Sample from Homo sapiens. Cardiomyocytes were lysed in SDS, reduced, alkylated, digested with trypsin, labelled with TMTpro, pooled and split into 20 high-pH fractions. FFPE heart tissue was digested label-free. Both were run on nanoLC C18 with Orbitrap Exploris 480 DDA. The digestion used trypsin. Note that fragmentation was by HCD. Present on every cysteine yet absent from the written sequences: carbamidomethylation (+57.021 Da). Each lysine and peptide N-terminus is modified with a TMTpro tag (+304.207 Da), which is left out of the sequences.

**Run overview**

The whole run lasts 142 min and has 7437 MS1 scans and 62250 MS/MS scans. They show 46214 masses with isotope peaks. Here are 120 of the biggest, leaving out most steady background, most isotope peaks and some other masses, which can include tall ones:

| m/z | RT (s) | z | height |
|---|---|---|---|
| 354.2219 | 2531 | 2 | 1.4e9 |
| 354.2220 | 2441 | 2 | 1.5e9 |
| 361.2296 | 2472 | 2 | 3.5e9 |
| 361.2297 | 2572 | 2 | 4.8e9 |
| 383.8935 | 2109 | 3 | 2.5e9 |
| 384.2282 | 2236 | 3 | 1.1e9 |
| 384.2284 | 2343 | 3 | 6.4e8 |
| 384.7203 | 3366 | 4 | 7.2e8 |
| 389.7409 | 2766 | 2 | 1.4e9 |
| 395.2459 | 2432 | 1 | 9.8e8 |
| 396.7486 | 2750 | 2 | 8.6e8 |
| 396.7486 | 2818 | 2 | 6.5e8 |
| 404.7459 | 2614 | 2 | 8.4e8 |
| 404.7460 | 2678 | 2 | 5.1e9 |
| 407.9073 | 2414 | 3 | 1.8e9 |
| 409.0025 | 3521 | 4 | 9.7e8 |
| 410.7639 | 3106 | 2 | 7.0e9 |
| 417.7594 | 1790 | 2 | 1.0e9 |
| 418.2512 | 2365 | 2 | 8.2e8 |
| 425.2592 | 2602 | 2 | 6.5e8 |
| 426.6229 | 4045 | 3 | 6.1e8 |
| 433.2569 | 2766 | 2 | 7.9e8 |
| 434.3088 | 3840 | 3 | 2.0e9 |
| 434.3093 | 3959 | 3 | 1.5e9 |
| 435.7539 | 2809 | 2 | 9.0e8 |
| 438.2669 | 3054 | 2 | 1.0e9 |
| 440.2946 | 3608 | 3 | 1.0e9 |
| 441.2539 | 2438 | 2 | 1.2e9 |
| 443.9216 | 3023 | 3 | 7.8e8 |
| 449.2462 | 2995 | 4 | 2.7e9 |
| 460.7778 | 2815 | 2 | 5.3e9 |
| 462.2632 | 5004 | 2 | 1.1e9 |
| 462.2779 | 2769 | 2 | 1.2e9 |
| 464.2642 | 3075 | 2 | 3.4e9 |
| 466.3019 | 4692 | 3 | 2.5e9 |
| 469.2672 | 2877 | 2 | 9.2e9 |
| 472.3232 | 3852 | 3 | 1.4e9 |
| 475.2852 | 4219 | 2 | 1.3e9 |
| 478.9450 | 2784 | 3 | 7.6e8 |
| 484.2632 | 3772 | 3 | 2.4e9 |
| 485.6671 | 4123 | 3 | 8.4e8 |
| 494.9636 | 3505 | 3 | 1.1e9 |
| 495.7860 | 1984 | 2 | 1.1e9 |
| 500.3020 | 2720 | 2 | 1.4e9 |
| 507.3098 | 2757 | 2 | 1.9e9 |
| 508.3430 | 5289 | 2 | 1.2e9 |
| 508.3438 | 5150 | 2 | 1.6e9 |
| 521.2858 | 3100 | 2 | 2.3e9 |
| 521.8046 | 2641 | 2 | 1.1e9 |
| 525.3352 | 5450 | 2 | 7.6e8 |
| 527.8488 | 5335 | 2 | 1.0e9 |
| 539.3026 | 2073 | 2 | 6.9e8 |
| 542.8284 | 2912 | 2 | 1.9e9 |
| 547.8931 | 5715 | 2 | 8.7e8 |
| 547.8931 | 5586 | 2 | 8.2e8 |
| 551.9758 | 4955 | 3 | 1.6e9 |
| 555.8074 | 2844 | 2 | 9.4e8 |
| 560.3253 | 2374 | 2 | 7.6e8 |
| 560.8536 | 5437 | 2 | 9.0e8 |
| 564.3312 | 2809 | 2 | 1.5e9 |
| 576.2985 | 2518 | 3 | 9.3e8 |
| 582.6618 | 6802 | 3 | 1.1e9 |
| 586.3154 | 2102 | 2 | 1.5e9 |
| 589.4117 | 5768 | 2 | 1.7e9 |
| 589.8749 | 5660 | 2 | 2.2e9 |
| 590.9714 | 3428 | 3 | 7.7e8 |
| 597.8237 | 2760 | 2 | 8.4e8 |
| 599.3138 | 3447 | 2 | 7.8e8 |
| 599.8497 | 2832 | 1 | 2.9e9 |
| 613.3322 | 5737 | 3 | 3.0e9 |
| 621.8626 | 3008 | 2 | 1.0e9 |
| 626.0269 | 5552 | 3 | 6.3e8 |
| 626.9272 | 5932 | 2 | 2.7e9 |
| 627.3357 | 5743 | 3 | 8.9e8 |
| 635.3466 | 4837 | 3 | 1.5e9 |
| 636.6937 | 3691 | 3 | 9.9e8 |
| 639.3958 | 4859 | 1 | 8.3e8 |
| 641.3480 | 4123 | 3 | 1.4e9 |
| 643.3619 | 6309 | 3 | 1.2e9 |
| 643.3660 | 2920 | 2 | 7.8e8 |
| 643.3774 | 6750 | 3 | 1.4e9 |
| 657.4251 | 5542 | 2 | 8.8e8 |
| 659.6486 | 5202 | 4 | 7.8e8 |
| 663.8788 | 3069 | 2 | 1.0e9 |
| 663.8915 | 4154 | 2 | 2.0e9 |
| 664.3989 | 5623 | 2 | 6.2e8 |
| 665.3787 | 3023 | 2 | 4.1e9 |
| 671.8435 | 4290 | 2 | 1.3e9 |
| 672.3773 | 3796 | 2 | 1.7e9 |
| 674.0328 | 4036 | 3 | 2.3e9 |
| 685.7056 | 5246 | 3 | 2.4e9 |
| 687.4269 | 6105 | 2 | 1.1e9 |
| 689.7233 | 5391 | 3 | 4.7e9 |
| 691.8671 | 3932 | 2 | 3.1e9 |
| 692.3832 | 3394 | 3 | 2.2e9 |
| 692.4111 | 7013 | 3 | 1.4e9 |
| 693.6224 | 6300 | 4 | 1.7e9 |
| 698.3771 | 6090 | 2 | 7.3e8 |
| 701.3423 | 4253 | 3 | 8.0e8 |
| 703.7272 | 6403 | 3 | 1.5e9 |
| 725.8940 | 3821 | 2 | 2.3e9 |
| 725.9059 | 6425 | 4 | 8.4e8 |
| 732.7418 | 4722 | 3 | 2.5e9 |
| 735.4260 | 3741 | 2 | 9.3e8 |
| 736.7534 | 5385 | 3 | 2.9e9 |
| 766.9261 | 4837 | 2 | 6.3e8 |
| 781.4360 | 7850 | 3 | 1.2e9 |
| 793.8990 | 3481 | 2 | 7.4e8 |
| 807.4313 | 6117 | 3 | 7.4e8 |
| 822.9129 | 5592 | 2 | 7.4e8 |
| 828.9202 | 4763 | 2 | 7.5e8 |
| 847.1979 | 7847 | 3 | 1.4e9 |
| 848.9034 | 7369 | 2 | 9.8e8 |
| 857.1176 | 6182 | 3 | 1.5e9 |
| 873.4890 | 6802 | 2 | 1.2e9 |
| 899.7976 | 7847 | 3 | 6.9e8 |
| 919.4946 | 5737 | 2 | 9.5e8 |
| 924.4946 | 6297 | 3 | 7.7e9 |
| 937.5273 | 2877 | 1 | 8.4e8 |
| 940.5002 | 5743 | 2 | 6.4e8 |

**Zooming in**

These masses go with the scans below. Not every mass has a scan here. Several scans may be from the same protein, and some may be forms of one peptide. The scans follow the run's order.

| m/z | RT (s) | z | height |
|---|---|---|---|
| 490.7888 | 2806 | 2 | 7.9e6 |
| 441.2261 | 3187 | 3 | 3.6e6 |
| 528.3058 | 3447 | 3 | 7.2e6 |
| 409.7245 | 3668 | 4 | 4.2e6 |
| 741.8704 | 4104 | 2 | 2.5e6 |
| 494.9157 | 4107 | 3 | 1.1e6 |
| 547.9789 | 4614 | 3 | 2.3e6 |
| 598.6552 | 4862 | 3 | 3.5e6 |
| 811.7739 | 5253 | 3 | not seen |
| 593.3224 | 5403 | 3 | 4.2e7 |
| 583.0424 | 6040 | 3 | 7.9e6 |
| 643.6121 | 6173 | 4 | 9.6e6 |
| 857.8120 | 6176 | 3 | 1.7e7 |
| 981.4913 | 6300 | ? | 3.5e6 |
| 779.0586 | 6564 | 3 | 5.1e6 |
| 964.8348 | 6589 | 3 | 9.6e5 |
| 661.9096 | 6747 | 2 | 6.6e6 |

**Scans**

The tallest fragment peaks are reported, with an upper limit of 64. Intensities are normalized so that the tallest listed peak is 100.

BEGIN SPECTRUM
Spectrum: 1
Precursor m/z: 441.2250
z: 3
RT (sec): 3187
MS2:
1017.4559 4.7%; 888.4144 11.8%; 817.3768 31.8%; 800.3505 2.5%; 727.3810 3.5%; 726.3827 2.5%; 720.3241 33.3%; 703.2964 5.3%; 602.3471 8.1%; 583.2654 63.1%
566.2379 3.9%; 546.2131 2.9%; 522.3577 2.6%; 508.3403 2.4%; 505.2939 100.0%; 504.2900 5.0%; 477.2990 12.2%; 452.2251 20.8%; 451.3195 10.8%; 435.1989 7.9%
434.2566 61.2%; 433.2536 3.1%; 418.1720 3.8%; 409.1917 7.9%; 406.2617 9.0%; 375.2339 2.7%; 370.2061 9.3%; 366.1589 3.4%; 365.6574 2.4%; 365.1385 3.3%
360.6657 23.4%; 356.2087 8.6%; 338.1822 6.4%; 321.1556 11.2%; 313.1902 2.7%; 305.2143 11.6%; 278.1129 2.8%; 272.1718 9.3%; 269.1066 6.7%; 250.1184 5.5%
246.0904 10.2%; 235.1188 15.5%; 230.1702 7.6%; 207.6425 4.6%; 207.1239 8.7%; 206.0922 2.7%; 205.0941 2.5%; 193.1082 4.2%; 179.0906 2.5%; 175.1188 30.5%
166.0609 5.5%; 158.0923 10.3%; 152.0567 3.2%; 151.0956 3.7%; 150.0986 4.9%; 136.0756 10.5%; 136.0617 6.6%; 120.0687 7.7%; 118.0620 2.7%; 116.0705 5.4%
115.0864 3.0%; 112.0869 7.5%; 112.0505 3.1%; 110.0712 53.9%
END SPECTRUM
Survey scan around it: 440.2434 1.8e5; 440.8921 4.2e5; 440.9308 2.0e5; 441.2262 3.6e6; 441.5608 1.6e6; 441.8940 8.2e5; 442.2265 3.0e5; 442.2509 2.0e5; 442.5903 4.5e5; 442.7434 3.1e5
Labelled peaks: imm H 110.0712, imm R-NH3 112.0869, imm Y 136.0756, y1-NH3 158.0923, y1 175.1188, internal PH-CO 207.1239, internal PH 235.1188, internal MN 246.0904, internal NY-CO 250.1184, internal HM 269.1066, internal NY 278.1129, intact tag 305.2143, y2-NH3 321.1556, y2 338.1822, y5++ 360.6657, internal PHM 366.1589, b4++ 370.2061, a1 406.2617, y6++ 409.1917, b1 434.2566, y3-NH3 435.1989, y3 452.2251, a2 477.2990, b2 505.2939, internal HMNY 546.2131, y4-NH3 566.2379, y4 583.2654, b3 602.3471, y5-NH3 703.2964, y5 720.3241, y6-NH3 800.3505, y6 817.3768, y7 888.4144
Peptide call: EAPHMNYR (prob. 0.99)

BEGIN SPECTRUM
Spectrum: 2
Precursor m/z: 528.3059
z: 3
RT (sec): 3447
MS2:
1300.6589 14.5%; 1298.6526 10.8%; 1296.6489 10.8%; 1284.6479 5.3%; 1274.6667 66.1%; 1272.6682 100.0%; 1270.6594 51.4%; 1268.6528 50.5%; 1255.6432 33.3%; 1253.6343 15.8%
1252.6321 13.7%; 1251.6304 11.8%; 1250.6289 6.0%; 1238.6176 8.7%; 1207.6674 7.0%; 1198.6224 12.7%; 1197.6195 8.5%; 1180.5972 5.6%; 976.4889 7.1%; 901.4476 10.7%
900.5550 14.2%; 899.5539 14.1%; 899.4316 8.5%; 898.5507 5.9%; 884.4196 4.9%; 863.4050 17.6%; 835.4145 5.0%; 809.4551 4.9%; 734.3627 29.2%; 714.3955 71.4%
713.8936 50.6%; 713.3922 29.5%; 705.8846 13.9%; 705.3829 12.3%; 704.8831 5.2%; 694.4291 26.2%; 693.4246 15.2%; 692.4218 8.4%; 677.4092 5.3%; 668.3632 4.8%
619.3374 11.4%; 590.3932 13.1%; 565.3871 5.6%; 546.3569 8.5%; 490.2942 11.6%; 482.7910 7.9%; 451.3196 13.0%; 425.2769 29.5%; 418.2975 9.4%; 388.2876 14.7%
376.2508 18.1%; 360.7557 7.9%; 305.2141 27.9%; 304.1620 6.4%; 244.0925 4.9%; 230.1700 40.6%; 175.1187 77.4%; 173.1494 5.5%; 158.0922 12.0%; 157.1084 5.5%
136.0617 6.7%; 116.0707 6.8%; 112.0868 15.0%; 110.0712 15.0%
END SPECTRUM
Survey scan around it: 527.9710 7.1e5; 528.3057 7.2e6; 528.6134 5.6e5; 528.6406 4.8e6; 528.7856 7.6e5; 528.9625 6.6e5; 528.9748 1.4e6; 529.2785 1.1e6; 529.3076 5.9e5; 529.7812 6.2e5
Labelled peaks: imm R-NH3 112.0868, y1-H2O 157.1084, y1-NH3 158.0922, y1 175.1187, intact tag 305.2141, y3++ 360.7557, b1 376.2508, y4++ 425.2769, y5++ 482.7910, b2 490.2942, y2-NH3 590.3932, b3 619.3374, b4 734.3627, a5 835.4145, b5 863.4050, b6 976.4889, y7 1207.6674
Peptide call: ANEDELKR (prob. 0.99)

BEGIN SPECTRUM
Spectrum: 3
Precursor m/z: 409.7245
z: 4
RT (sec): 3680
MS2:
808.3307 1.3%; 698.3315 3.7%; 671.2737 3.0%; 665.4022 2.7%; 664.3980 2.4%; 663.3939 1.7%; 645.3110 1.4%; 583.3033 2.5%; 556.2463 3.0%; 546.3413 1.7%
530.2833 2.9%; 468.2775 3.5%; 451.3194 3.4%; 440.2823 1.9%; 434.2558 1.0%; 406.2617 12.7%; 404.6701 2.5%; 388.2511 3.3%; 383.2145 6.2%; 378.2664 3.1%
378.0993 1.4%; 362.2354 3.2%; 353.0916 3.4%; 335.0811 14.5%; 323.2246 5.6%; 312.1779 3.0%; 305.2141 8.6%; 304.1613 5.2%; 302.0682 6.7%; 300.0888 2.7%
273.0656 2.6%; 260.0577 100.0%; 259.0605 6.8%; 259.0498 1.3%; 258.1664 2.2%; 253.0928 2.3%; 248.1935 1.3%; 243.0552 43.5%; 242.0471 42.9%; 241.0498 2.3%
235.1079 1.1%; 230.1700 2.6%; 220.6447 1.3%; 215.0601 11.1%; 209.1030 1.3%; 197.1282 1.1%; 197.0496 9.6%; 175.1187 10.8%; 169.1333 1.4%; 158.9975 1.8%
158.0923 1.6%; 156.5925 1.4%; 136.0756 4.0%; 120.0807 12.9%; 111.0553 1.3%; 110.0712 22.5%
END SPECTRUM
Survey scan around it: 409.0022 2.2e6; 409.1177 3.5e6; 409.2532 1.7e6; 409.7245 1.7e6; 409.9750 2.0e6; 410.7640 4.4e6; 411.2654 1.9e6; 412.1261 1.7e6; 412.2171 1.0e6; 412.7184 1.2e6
Labelled peaks: imm H 110.0712, y1-NH3 158.0923, y1 175.1187, y2 304.1613, intact tag 305.2141, a1 378.2664, y6++ 404.6701, b1 406.2617, y4 556.2463, y5 671.2737, y6 808.3307
Peptide call: TPVLLHDHDER (prob. 0.99)

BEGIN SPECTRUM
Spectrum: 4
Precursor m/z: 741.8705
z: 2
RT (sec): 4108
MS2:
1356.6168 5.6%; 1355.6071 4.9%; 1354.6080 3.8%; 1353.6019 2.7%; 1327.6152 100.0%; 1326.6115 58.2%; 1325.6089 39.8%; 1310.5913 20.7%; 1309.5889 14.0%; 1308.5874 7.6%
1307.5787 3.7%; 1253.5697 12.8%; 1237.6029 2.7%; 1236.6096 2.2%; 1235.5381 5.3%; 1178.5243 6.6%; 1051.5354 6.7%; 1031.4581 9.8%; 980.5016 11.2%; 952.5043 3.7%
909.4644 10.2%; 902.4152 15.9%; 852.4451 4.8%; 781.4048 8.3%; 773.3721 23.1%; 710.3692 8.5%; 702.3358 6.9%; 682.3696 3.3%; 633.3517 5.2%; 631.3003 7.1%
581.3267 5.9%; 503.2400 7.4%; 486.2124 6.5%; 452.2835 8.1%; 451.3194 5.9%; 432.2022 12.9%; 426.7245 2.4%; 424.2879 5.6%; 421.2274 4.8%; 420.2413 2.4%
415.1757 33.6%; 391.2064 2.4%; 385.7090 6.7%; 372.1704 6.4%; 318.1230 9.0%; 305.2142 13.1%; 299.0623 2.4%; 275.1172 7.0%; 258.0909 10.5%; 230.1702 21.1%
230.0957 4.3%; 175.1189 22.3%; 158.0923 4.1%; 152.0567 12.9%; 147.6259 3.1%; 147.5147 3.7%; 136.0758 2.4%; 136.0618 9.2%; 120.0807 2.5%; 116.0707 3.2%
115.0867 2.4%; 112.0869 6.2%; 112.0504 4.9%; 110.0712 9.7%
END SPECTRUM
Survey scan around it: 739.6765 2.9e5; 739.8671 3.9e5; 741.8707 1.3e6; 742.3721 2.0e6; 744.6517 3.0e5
Labelled peaks: imm R-NH3 112.0869, imm F 120.0807, y1-NH3 158.0923, y1 175.1189, intact tag 305.2142, y2-NH3 318.1230, y3-NH3 415.1757, a1 424.2879, y3 432.2022, b1 452.2835, y4-NH3 486.2124, y4 503.2400, b2 581.3267, y6 631.3003, a3 682.3696, y7 702.3358, b3 710.3692, y8 773.3721, b4 781.4048, b5 852.4451, y9 902.4152, b6 909.4644, a7 952.5043, b7 980.5016, y10 1031.4581, b8 1051.5354
Peptide call: FEEAAGAAPCR (prob. 0.99)

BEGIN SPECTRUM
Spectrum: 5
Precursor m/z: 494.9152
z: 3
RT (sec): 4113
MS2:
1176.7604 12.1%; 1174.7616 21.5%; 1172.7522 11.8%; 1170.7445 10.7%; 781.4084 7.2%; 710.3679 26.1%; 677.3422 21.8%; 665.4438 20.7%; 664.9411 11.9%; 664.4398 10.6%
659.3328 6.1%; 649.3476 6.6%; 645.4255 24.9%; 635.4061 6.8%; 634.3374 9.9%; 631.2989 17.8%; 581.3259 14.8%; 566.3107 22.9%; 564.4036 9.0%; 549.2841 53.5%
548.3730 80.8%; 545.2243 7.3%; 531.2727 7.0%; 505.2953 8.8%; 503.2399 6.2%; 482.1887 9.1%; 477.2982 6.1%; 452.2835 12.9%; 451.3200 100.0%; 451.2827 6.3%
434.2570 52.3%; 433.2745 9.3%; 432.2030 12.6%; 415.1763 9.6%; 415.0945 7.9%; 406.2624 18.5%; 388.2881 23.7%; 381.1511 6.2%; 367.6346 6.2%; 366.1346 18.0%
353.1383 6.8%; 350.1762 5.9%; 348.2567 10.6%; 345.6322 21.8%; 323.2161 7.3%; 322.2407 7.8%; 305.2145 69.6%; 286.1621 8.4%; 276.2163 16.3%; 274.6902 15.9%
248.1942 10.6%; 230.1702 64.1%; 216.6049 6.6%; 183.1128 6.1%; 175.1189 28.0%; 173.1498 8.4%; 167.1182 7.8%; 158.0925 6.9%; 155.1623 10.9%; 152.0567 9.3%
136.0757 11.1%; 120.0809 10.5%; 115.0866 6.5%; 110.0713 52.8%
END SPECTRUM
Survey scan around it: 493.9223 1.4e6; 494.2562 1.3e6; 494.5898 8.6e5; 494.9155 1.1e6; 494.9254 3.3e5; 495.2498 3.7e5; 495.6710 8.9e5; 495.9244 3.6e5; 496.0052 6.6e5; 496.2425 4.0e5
The same neutral mass as scan 4, at another charge and at about the same time. Shared peaks include that scan's b1, b2, b3, b4, y1, y3, y4 and y6.
Labelled peaks: imm F 120.0809, y1-NH3 158.0925, y1 175.1189, y3++ 216.6049, intact tag 305.2145, y3-NH3 415.1763, y3 432.2030, b1 452.2835, y4 503.2399, b2 581.3259, y6 631.2989, b3 710.3679, b4 781.4084
Peptide call: FEEAAGAAPCR (prob. 0.90)

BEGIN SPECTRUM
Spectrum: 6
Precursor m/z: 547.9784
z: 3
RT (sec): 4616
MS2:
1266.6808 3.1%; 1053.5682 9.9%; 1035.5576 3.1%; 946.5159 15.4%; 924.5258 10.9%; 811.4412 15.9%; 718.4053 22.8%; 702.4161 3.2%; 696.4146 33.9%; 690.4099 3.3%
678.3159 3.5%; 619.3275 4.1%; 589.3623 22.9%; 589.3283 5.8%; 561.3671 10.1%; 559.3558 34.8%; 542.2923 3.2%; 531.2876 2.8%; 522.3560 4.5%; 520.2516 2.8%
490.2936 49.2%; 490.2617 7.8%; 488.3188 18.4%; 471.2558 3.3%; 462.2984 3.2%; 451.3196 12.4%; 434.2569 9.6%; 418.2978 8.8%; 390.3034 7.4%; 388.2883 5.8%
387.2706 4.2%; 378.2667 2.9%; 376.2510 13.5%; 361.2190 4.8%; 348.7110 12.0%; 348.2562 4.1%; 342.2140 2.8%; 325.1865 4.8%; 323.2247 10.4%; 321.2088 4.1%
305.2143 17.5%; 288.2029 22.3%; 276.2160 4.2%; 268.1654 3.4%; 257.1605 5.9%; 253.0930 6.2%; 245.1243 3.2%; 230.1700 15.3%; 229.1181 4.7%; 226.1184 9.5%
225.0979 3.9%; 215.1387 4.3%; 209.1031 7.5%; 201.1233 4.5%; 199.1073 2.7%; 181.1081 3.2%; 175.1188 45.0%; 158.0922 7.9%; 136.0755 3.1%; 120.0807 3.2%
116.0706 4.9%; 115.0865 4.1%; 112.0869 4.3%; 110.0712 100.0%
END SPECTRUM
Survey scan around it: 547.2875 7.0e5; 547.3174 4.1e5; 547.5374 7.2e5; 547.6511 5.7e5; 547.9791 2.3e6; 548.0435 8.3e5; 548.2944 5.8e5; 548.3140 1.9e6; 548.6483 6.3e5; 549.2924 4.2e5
Labelled peaks: imm H 110.0712, imm R-NH3 112.0869, y1-NH3 158.0922, y1 175.1188, internal HA-CO 181.1081, internal VE-CO 201.1233, internal HA 209.1031, internal TL 215.1387, internal DH-CO 225.0979, internal VE 229.1181, internal DH 253.0930, y2-NH3 257.1605, intact tag 305.2143, a1 348.2562, y6++ 348.7110, b1 376.2510, y3 387.2706, a2 462.2984, y4 488.3188, b2 490.2936, b7++ 542.2923, y5 559.3558, a3 561.3671, b3 589.3623, b9-H2O++ 619.3275, a4 690.4099, y6 696.4146, b4 718.4053, y7 811.4412, y8 924.5258, b6 946.5159, y9-H2O 1035.5576, y9 1053.5682, y11 1266.6808
Peptide call: ANVELDHATLVR (prob. 0.99)

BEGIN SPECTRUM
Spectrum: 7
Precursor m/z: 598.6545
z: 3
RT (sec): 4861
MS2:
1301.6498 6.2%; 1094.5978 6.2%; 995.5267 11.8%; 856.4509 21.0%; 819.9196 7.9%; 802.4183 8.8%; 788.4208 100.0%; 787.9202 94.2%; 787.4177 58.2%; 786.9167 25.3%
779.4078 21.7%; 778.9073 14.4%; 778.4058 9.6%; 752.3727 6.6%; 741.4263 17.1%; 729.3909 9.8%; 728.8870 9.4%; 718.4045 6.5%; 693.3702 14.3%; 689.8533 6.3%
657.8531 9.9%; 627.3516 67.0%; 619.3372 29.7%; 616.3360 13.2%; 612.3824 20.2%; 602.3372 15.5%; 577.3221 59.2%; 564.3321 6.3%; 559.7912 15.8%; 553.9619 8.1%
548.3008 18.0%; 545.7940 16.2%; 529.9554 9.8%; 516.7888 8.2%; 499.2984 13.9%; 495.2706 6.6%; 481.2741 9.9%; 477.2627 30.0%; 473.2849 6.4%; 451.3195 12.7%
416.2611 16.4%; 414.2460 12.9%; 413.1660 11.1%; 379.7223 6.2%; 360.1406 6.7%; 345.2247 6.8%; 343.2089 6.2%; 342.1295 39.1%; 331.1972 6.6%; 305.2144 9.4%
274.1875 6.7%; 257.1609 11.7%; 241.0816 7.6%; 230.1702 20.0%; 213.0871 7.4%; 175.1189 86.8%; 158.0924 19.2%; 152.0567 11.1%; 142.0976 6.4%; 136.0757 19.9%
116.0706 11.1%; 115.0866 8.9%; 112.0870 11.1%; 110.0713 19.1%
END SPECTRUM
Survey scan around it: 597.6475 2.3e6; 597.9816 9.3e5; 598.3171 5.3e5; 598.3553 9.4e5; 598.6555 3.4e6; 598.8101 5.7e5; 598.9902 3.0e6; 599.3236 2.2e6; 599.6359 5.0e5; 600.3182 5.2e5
Labelled peaks: imm R-NH3 112.0870, y1-NH3 158.0924, y1 175.1189, y2-NH3 257.1609, y2 274.1875, intact tag 305.2144, y3 345.2247, y4 416.2611, b2 477.2627, b7++ 495.2706, y5-CH4SO 499.2984, b3 548.3008, b8++ 559.7912, precursor-CH4SO+++ 577.3221, y6-CH4SO 612.3824, b9++ 616.3360, b4 619.3372, b10++ 689.8533, b5 718.4045, y7-CH4SO 741.4263, b12-NH3++ 752.3727, y7-H2O 787.4177, y8-CH4SO 856.4509
Peptide call: GDAAVRDELM(+15.99)AAVR (prob. 0.99)

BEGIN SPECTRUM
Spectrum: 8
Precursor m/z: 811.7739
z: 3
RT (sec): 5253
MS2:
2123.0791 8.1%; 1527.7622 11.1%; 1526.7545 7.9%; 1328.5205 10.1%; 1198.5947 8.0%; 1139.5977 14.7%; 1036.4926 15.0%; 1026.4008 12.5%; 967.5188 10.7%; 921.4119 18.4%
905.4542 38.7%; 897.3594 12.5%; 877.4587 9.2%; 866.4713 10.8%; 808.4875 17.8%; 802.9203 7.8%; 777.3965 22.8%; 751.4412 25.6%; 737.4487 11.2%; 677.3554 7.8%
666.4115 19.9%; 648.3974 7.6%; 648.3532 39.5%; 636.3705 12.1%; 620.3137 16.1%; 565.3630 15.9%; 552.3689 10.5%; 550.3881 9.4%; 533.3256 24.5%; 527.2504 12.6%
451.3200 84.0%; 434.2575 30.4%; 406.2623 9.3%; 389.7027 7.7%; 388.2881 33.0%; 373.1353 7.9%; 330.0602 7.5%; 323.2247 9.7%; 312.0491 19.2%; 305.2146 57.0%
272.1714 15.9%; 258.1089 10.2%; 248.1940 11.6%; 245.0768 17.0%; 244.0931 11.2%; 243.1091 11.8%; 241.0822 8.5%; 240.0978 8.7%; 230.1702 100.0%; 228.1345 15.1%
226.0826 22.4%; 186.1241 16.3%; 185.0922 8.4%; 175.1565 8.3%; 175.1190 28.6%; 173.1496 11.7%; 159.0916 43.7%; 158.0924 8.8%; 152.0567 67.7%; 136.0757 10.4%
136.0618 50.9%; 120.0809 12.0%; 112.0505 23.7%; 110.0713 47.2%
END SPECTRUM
Labelled peaks: imm W 159.0916, intact tag 305.2146, a1 406.2623, b1 434.2575, y1 451.3200, y2 565.3630, y3 751.4412, y4 866.4713, b5 921.4119, y5 967.5188
Peptide call: ENEEDKLTDWNK (prob. 0.99)

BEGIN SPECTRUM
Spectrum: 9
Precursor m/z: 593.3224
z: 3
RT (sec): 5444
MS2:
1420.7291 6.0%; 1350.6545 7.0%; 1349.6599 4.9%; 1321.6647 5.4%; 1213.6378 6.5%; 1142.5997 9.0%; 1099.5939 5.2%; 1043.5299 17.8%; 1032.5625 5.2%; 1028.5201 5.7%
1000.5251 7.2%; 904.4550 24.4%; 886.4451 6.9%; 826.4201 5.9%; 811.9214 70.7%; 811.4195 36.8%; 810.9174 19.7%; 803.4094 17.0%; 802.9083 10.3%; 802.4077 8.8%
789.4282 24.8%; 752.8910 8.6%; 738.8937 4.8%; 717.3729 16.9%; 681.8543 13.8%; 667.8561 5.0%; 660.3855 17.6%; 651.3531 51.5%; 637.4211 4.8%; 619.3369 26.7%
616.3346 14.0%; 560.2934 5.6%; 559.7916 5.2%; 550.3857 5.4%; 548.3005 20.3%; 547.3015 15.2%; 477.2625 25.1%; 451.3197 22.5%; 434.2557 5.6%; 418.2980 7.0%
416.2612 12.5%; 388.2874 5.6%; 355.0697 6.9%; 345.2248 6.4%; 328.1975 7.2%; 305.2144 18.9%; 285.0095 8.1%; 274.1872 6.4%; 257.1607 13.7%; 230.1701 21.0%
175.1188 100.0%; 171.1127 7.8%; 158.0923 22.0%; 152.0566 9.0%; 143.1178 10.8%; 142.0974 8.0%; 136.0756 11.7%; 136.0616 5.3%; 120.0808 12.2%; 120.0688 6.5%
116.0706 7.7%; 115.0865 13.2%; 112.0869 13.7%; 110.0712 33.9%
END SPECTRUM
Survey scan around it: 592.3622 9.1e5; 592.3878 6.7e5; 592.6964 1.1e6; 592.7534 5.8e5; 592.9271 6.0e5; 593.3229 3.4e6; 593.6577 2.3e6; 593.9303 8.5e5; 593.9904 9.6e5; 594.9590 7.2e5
Relative to scan 7, the neutral mass is about 16.00 Da lighter. Shared peaks include that scan's b3, b4, b8++, b9++, y1, y2, y3 and y4. Moved by the same mass, divided by the ion's charge: scan 7's b10++ to 681.8543.
Labelled peaks: imm R-NH3 112.0869, internal AV-CO 143.1178, y1-NH3 158.0923, internal AV 171.1127, y1 175.1188, y2-NH3 257.1607, y2 274.1872, intact tag 305.2144, y3-NH3 328.1975, y3 345.2248, y4 416.2612, b2 477.2625, y5 547.3015, b3 548.3005, b8++ 559.7916, b8++ iso1 560.2934, b9++ 616.3346, b4 619.3369, y12++ 651.3531, y6 660.3855, b10++ 681.8543, b11++ 717.3729, b12++ 752.8910, y7 789.4282, y8-H2O 886.4451, y8 904.4550, y9-NH3 1043.5299, y10-NH3 1142.5997
Peptide call: GDAAVRDELMAAVR (prob. 0.99)

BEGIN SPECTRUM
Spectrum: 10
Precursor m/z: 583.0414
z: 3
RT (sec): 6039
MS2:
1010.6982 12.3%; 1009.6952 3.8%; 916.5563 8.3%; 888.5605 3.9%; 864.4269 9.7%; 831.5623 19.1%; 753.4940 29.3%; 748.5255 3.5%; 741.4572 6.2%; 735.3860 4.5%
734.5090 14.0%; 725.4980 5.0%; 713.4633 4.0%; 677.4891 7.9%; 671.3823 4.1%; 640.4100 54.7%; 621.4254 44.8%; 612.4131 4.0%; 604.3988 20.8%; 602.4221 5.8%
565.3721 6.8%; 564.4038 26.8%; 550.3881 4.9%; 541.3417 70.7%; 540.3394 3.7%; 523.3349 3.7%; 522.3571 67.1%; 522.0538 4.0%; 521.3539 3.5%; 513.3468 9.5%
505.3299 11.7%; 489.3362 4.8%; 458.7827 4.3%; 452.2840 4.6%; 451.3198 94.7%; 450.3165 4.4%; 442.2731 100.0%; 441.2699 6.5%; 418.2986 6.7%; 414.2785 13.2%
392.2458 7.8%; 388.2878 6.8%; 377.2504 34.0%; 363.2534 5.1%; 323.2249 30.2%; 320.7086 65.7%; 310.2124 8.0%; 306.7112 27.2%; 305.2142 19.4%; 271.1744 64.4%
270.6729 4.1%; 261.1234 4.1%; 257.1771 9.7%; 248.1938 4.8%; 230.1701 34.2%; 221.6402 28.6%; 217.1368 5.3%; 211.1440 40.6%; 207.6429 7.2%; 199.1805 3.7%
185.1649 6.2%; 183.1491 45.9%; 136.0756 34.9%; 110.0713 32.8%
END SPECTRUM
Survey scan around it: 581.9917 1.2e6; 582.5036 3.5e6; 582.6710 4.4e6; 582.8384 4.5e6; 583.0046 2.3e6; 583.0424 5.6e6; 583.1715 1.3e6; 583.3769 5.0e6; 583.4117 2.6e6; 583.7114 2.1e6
Labelled peaks: imm H 110.0713, imm Y 136.0756, internal PL-CO 183.1491, internal PL 211.1440, b1++ 221.6402, internal YP 261.1234, b2++ 271.1744, intact tag 305.2142, internal PLV 310.2124, b3++ 320.7086, b4++ 377.2504, a1 414.2785, b1 442.2731, y1 451.3198, b5++ 458.7827, y2-NH3 505.3299, a2 513.3468, y2 522.3571, b2-H2O 523.3349, b2 541.3417, y3-NH3 604.3988, a3 612.4131, y3 621.4254, b3 640.4100, a4 725.4980, y4 734.5090, b4 753.4940, y5 831.5623, a5 888.5605, b5 916.5563
Peptide call: HVVLYPLVAK (prob. 0.99)

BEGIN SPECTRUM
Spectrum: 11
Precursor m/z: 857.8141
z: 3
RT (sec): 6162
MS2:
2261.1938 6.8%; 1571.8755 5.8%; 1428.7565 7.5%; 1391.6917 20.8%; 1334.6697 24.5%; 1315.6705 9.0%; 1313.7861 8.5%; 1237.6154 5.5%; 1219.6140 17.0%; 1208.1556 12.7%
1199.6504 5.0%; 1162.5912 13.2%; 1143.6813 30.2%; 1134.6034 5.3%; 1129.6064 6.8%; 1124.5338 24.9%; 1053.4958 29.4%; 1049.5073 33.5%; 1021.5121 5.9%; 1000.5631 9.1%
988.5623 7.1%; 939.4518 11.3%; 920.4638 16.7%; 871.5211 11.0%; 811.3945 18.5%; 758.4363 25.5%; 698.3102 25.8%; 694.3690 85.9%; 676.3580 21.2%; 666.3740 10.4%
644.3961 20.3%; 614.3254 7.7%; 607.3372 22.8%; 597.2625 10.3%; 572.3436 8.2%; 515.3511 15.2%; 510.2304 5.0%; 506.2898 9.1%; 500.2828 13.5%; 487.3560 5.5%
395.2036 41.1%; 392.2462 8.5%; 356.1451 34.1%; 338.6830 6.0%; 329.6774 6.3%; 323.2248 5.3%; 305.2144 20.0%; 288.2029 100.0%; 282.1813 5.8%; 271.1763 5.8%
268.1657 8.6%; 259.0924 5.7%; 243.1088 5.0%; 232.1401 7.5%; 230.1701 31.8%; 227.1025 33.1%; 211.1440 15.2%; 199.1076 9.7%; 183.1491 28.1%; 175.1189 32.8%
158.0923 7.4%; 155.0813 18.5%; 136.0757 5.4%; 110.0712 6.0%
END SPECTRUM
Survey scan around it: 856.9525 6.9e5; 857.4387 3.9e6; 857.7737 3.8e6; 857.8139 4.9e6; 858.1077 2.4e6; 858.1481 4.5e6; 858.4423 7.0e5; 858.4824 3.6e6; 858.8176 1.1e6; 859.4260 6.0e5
Labelled peaks: y1-NH3 158.0923, y1 175.1189, internal GLP 268.1657, y2-NH3 271.1763, y2 288.2029, intact tag 305.2144, a2 487.3560, y4 500.2828, b2 515.3511, y7++ 572.3436, y5 614.3254, b3 644.3961, b4 758.4363, b5 871.5211, b6 1000.5631, b7 1129.6064, y7 1143.6813, y9 1313.7861, b9 1315.6705, b10 1428.7565, y11 1571.8755
Peptide call: PLENLEEEGLPKNPDLR (prob. 0.99)

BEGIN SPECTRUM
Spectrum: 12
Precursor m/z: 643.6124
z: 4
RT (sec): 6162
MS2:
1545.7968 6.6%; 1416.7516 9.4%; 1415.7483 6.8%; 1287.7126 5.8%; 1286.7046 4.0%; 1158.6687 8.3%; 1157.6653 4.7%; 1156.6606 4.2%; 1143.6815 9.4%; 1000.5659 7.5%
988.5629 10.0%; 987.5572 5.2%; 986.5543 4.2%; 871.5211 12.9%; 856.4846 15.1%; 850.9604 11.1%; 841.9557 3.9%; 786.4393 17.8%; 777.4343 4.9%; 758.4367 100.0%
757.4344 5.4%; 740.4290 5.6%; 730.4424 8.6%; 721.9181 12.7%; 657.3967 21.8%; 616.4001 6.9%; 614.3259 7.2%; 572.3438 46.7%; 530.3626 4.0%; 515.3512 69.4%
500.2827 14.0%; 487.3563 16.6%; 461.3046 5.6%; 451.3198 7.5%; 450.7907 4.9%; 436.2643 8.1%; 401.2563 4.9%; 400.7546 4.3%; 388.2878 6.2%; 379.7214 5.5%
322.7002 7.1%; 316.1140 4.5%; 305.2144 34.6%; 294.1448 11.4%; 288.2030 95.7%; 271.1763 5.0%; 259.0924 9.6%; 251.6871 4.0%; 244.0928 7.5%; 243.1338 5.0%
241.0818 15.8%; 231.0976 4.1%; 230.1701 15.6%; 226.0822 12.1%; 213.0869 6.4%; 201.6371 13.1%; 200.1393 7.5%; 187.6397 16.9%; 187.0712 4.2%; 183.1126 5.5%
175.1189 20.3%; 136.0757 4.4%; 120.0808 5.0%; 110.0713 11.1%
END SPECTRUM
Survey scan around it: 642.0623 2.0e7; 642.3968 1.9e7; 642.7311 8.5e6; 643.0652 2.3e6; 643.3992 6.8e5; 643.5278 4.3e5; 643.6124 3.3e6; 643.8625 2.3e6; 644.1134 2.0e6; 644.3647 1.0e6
The same neutral mass as scan 11, in a different charge state and at about the same time. The peaks in common include that scan's b5, b6, y1, y2, y4, y5, y7 and y7++.
Labelled peaks: y1 175.1189, internal EG 187.0712, internal PD 213.0869, internal EN-H2O 226.0822, internal EE-CO 231.0976, internal EE-H2O 241.0818, internal LE 243.1338, internal EN 244.0928, internal EE 259.0924, y2-NH3 271.1763, y2 288.2030, intact tag 305.2144, internal EEG 316.1140, a2 487.3563, y4 500.2827, b2 515.3512, internal PK 530.3626, y7++ 572.3438, y5 614.3259, a3 616.4001, y9++ 657.3967, y10++ 721.9181, a4 730.4424, b4-H2O 740.4290, b4 758.4367, y11-H2O++ 777.4343, y11++ 786.4393, y12-H2O++ 841.9557, y12++ 850.9604, internal PKNPD 856.4846, b5 871.5211, b6 1000.5659, y7 1143.6815
Peptide call: PLENLEEEGLPKNPDLR (prob. 0.99)

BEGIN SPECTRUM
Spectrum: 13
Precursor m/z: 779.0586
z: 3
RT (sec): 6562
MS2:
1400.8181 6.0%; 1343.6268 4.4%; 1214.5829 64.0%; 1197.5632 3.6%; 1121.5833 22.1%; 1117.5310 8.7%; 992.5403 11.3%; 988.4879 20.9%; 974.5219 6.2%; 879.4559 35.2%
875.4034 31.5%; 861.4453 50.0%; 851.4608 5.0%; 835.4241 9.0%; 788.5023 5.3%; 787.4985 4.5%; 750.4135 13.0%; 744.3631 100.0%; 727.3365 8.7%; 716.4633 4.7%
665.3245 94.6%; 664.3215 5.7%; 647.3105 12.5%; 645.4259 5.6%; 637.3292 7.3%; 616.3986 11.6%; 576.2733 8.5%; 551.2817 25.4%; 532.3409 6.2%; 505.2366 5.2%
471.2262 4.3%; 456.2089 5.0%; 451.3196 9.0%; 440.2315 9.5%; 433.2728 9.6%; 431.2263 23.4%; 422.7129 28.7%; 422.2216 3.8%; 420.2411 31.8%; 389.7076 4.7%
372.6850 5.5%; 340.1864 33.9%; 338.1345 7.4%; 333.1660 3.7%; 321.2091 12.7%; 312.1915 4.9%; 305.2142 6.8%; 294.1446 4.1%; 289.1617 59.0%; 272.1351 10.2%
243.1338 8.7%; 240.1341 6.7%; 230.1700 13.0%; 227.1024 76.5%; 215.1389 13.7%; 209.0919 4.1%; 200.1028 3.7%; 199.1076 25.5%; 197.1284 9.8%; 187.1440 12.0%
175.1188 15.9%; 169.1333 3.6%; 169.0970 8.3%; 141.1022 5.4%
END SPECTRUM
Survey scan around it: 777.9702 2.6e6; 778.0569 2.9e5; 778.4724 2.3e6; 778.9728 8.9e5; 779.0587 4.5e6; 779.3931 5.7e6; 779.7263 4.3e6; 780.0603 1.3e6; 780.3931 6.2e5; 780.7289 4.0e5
Labelled peaks: internal PA-CO 141.1022, internal PA 169.0970, y1 175.1188, internal LT-CO 187.1440, internal LT-H2O 197.1284, internal EP-CO 199.1076, internal EP-H2O 209.0919, internal LT 215.1389, internal EP 227.1024, internal PAA 240.1341, internal LE 243.1338, y2-NH3 272.1351, y2 289.1617, intact tag 305.2142, internal LEP 340.1864, y7++ 372.6850, b1 420.2411, internal PAATD 456.2089, internal PEIM 471.2262, y4 505.2366, b2 551.2817, y5 576.2733, a3 637.3292, y6 647.3105, b3 665.3245, y7-NH3 727.3365, y7 744.3631, a5 851.4608, b5-H2O 861.4453, y8 875.4034, b5 879.4559, b6-H2O 974.5219, y9 988.4879, b6 992.5403, y10 1117.5310, b7 1121.5833, y11-NH3 1197.5632, y11 1214.5829, y12 1343.6268
Peptide call: DMNLTLEPEIMPAATDNR (prob. 0.99)

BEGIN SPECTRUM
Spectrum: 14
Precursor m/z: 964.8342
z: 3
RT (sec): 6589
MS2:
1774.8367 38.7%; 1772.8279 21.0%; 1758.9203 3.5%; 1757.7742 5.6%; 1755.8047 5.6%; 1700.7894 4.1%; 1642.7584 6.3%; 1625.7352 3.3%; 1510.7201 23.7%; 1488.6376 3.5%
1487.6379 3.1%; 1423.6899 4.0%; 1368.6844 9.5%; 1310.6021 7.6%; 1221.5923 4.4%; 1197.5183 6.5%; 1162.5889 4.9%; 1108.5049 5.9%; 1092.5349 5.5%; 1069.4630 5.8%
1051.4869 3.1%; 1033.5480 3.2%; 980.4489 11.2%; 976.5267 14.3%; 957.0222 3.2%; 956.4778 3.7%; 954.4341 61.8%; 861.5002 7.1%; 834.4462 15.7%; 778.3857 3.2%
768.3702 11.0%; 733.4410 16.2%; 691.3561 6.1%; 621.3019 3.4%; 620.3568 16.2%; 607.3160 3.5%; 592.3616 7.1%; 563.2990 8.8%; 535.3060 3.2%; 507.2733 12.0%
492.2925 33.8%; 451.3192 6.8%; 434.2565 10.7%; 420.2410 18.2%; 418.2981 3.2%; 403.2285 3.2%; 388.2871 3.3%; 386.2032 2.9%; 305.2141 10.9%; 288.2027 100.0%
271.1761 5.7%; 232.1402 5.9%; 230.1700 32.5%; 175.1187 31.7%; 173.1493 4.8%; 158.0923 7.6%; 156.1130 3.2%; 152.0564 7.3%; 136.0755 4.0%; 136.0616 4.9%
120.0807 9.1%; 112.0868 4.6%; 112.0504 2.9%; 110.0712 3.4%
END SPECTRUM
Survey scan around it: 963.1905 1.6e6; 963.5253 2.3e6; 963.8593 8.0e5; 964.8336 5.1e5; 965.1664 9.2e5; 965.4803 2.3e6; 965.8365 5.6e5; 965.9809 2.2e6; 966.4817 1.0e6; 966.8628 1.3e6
Labelled peaks: imm R-NH3 112.0868, imm F 120.0807, y1-NH3 158.0923, y1 175.1187, y2 232.1402, intact tag 305.2141, b1 434.2565, y4 492.2925, a2 535.3060, b2 563.2990, y5 607.3160, b3 691.3561, b4 778.3857, y8 834.4462, y15++ 957.0222, b6 980.4489, b7 1051.4869, y10 1092.5349, b8 1108.5049, b9 1221.5923
Peptide call: EEQSSDAGLFKEEGGLDFLGR (prob. 0.99)
Probably co-isolated: DSLLQDGEFSMDLR (2+, m/z 965.48): y2 288.2027, y3 403.2285, b2 507.2733, b3 620.3568, y5 621.3019, b4 733.4410, y6 768.3702, b5 861.5002, y8 954.4341, b6 976.5267, b7 1033.5480, y9 1069.4630, b8 1162.5889, y10 1197.5183, y11 1310.6021, y12 1423.6899, y13 1510.7201, b12 1642.7584

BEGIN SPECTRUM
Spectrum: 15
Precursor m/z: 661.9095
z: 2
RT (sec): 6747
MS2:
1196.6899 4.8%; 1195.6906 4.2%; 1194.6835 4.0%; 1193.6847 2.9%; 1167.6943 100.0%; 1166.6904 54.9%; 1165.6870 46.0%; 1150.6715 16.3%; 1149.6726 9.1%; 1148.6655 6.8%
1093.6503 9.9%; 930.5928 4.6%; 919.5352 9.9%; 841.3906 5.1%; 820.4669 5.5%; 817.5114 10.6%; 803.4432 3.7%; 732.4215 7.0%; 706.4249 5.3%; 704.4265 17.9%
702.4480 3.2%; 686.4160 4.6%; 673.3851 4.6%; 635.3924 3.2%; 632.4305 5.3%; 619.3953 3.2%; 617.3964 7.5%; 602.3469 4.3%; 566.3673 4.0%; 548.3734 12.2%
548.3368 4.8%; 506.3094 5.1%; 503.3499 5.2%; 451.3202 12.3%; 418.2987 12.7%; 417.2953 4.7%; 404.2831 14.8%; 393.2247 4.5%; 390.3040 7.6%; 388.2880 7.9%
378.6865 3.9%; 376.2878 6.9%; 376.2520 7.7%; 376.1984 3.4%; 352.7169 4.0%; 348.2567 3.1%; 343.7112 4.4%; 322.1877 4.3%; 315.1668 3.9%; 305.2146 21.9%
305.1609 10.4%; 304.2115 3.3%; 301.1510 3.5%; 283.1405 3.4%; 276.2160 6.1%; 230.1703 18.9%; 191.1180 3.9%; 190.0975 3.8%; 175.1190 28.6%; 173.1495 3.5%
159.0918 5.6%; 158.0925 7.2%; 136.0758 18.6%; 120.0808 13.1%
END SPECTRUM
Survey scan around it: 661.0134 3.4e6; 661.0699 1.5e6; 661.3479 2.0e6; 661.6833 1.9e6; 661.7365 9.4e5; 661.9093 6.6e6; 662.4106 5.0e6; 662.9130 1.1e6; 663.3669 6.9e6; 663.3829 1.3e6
Labelled peaks: imm F 120.0808, y1-NH3 158.0925, y1 175.1190, internal VNS-H2O 283.1405, internal VNS 301.1510, y2-NH3 305.1609, intact tag 305.2146, internal NSI 315.1668, y2 322.1877, y3-NH3 376.1984, a1 376.2878, y3 393.2247, b1 404.2831, b2 503.3499, y4 506.3094, b3 617.3964, y5 619.3953, b4-H2O 686.4160, b4 704.4265, y6 706.4249, y7-NH3 803.4432, b5 817.5114, y7 820.4669, y8 919.5352, b6 930.5928
Peptide call: VVNSILAFR (prob. 0.99)

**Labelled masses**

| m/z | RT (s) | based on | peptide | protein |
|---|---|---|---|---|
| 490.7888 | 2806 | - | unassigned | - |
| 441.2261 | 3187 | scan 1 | EAPHMNYR | RBM6 |
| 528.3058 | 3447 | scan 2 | ANEDELKR | PSMD6 |
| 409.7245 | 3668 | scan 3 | TPVLLHDHDER | ACY1 |
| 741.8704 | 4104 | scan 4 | FEEAAGAAPCR | TBL2 |
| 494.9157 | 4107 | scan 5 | FEEAAGAAPCR | TBL2 |
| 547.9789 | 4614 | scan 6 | ANVELDHATLVR | TBL2 |
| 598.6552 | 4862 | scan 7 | GDAAVRDELM(+15.99)AAVR | PSMD6 |
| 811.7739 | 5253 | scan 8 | ENEEDKLTDWNK | RBM6 |
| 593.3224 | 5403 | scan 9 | GDAAVRDELMAAVR | PSMD6 |
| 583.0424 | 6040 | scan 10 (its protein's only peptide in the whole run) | HVVLYPLVAK | AIP (rests on one peptide) |
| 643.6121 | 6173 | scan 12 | PLENLEEEGLPKNPDLR | PSMD6 |
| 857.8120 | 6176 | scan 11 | PLENLEEEGLPKNPDLR | PSMD6 |
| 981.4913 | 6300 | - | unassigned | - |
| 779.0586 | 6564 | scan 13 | DMNLTLEPEIMPAATDNR | ACY1 |
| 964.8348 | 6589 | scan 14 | EEQSSDAGLFKEEGGLDFLGR | RBM6 |
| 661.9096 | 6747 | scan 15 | VVNSILAFR | ACY1 |

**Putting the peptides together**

- Scans 1, 8 and 14: 3 peptides of RNA-binding protein 6 (RBM6, P78332). These scans cover residues 149-156, 376-396 and 943-954 of its 1123 residues.
- Scans 2, 7, 9, 11 and 12: 3 peptides of 26S proteasome non-ATPase regulatory subunit 6 (PSMD6, Q15008). These scans cover residues 2-18, 33-46 and 76-83 of its 389 residues.
- Scans 3, 13 and 15: 3 peptides of Aminoacylase-1 (ACY1, Q03154). These scans cover residues 222-230, 333-350 and 368-378 of its 408 residues.
- Scans 4, 5 and 6: 2 peptides of Transducin beta-like protein 2 (TBL2, Q9Y4P3). These scans cover residues 132-143 and 326-336 of its 447 residues.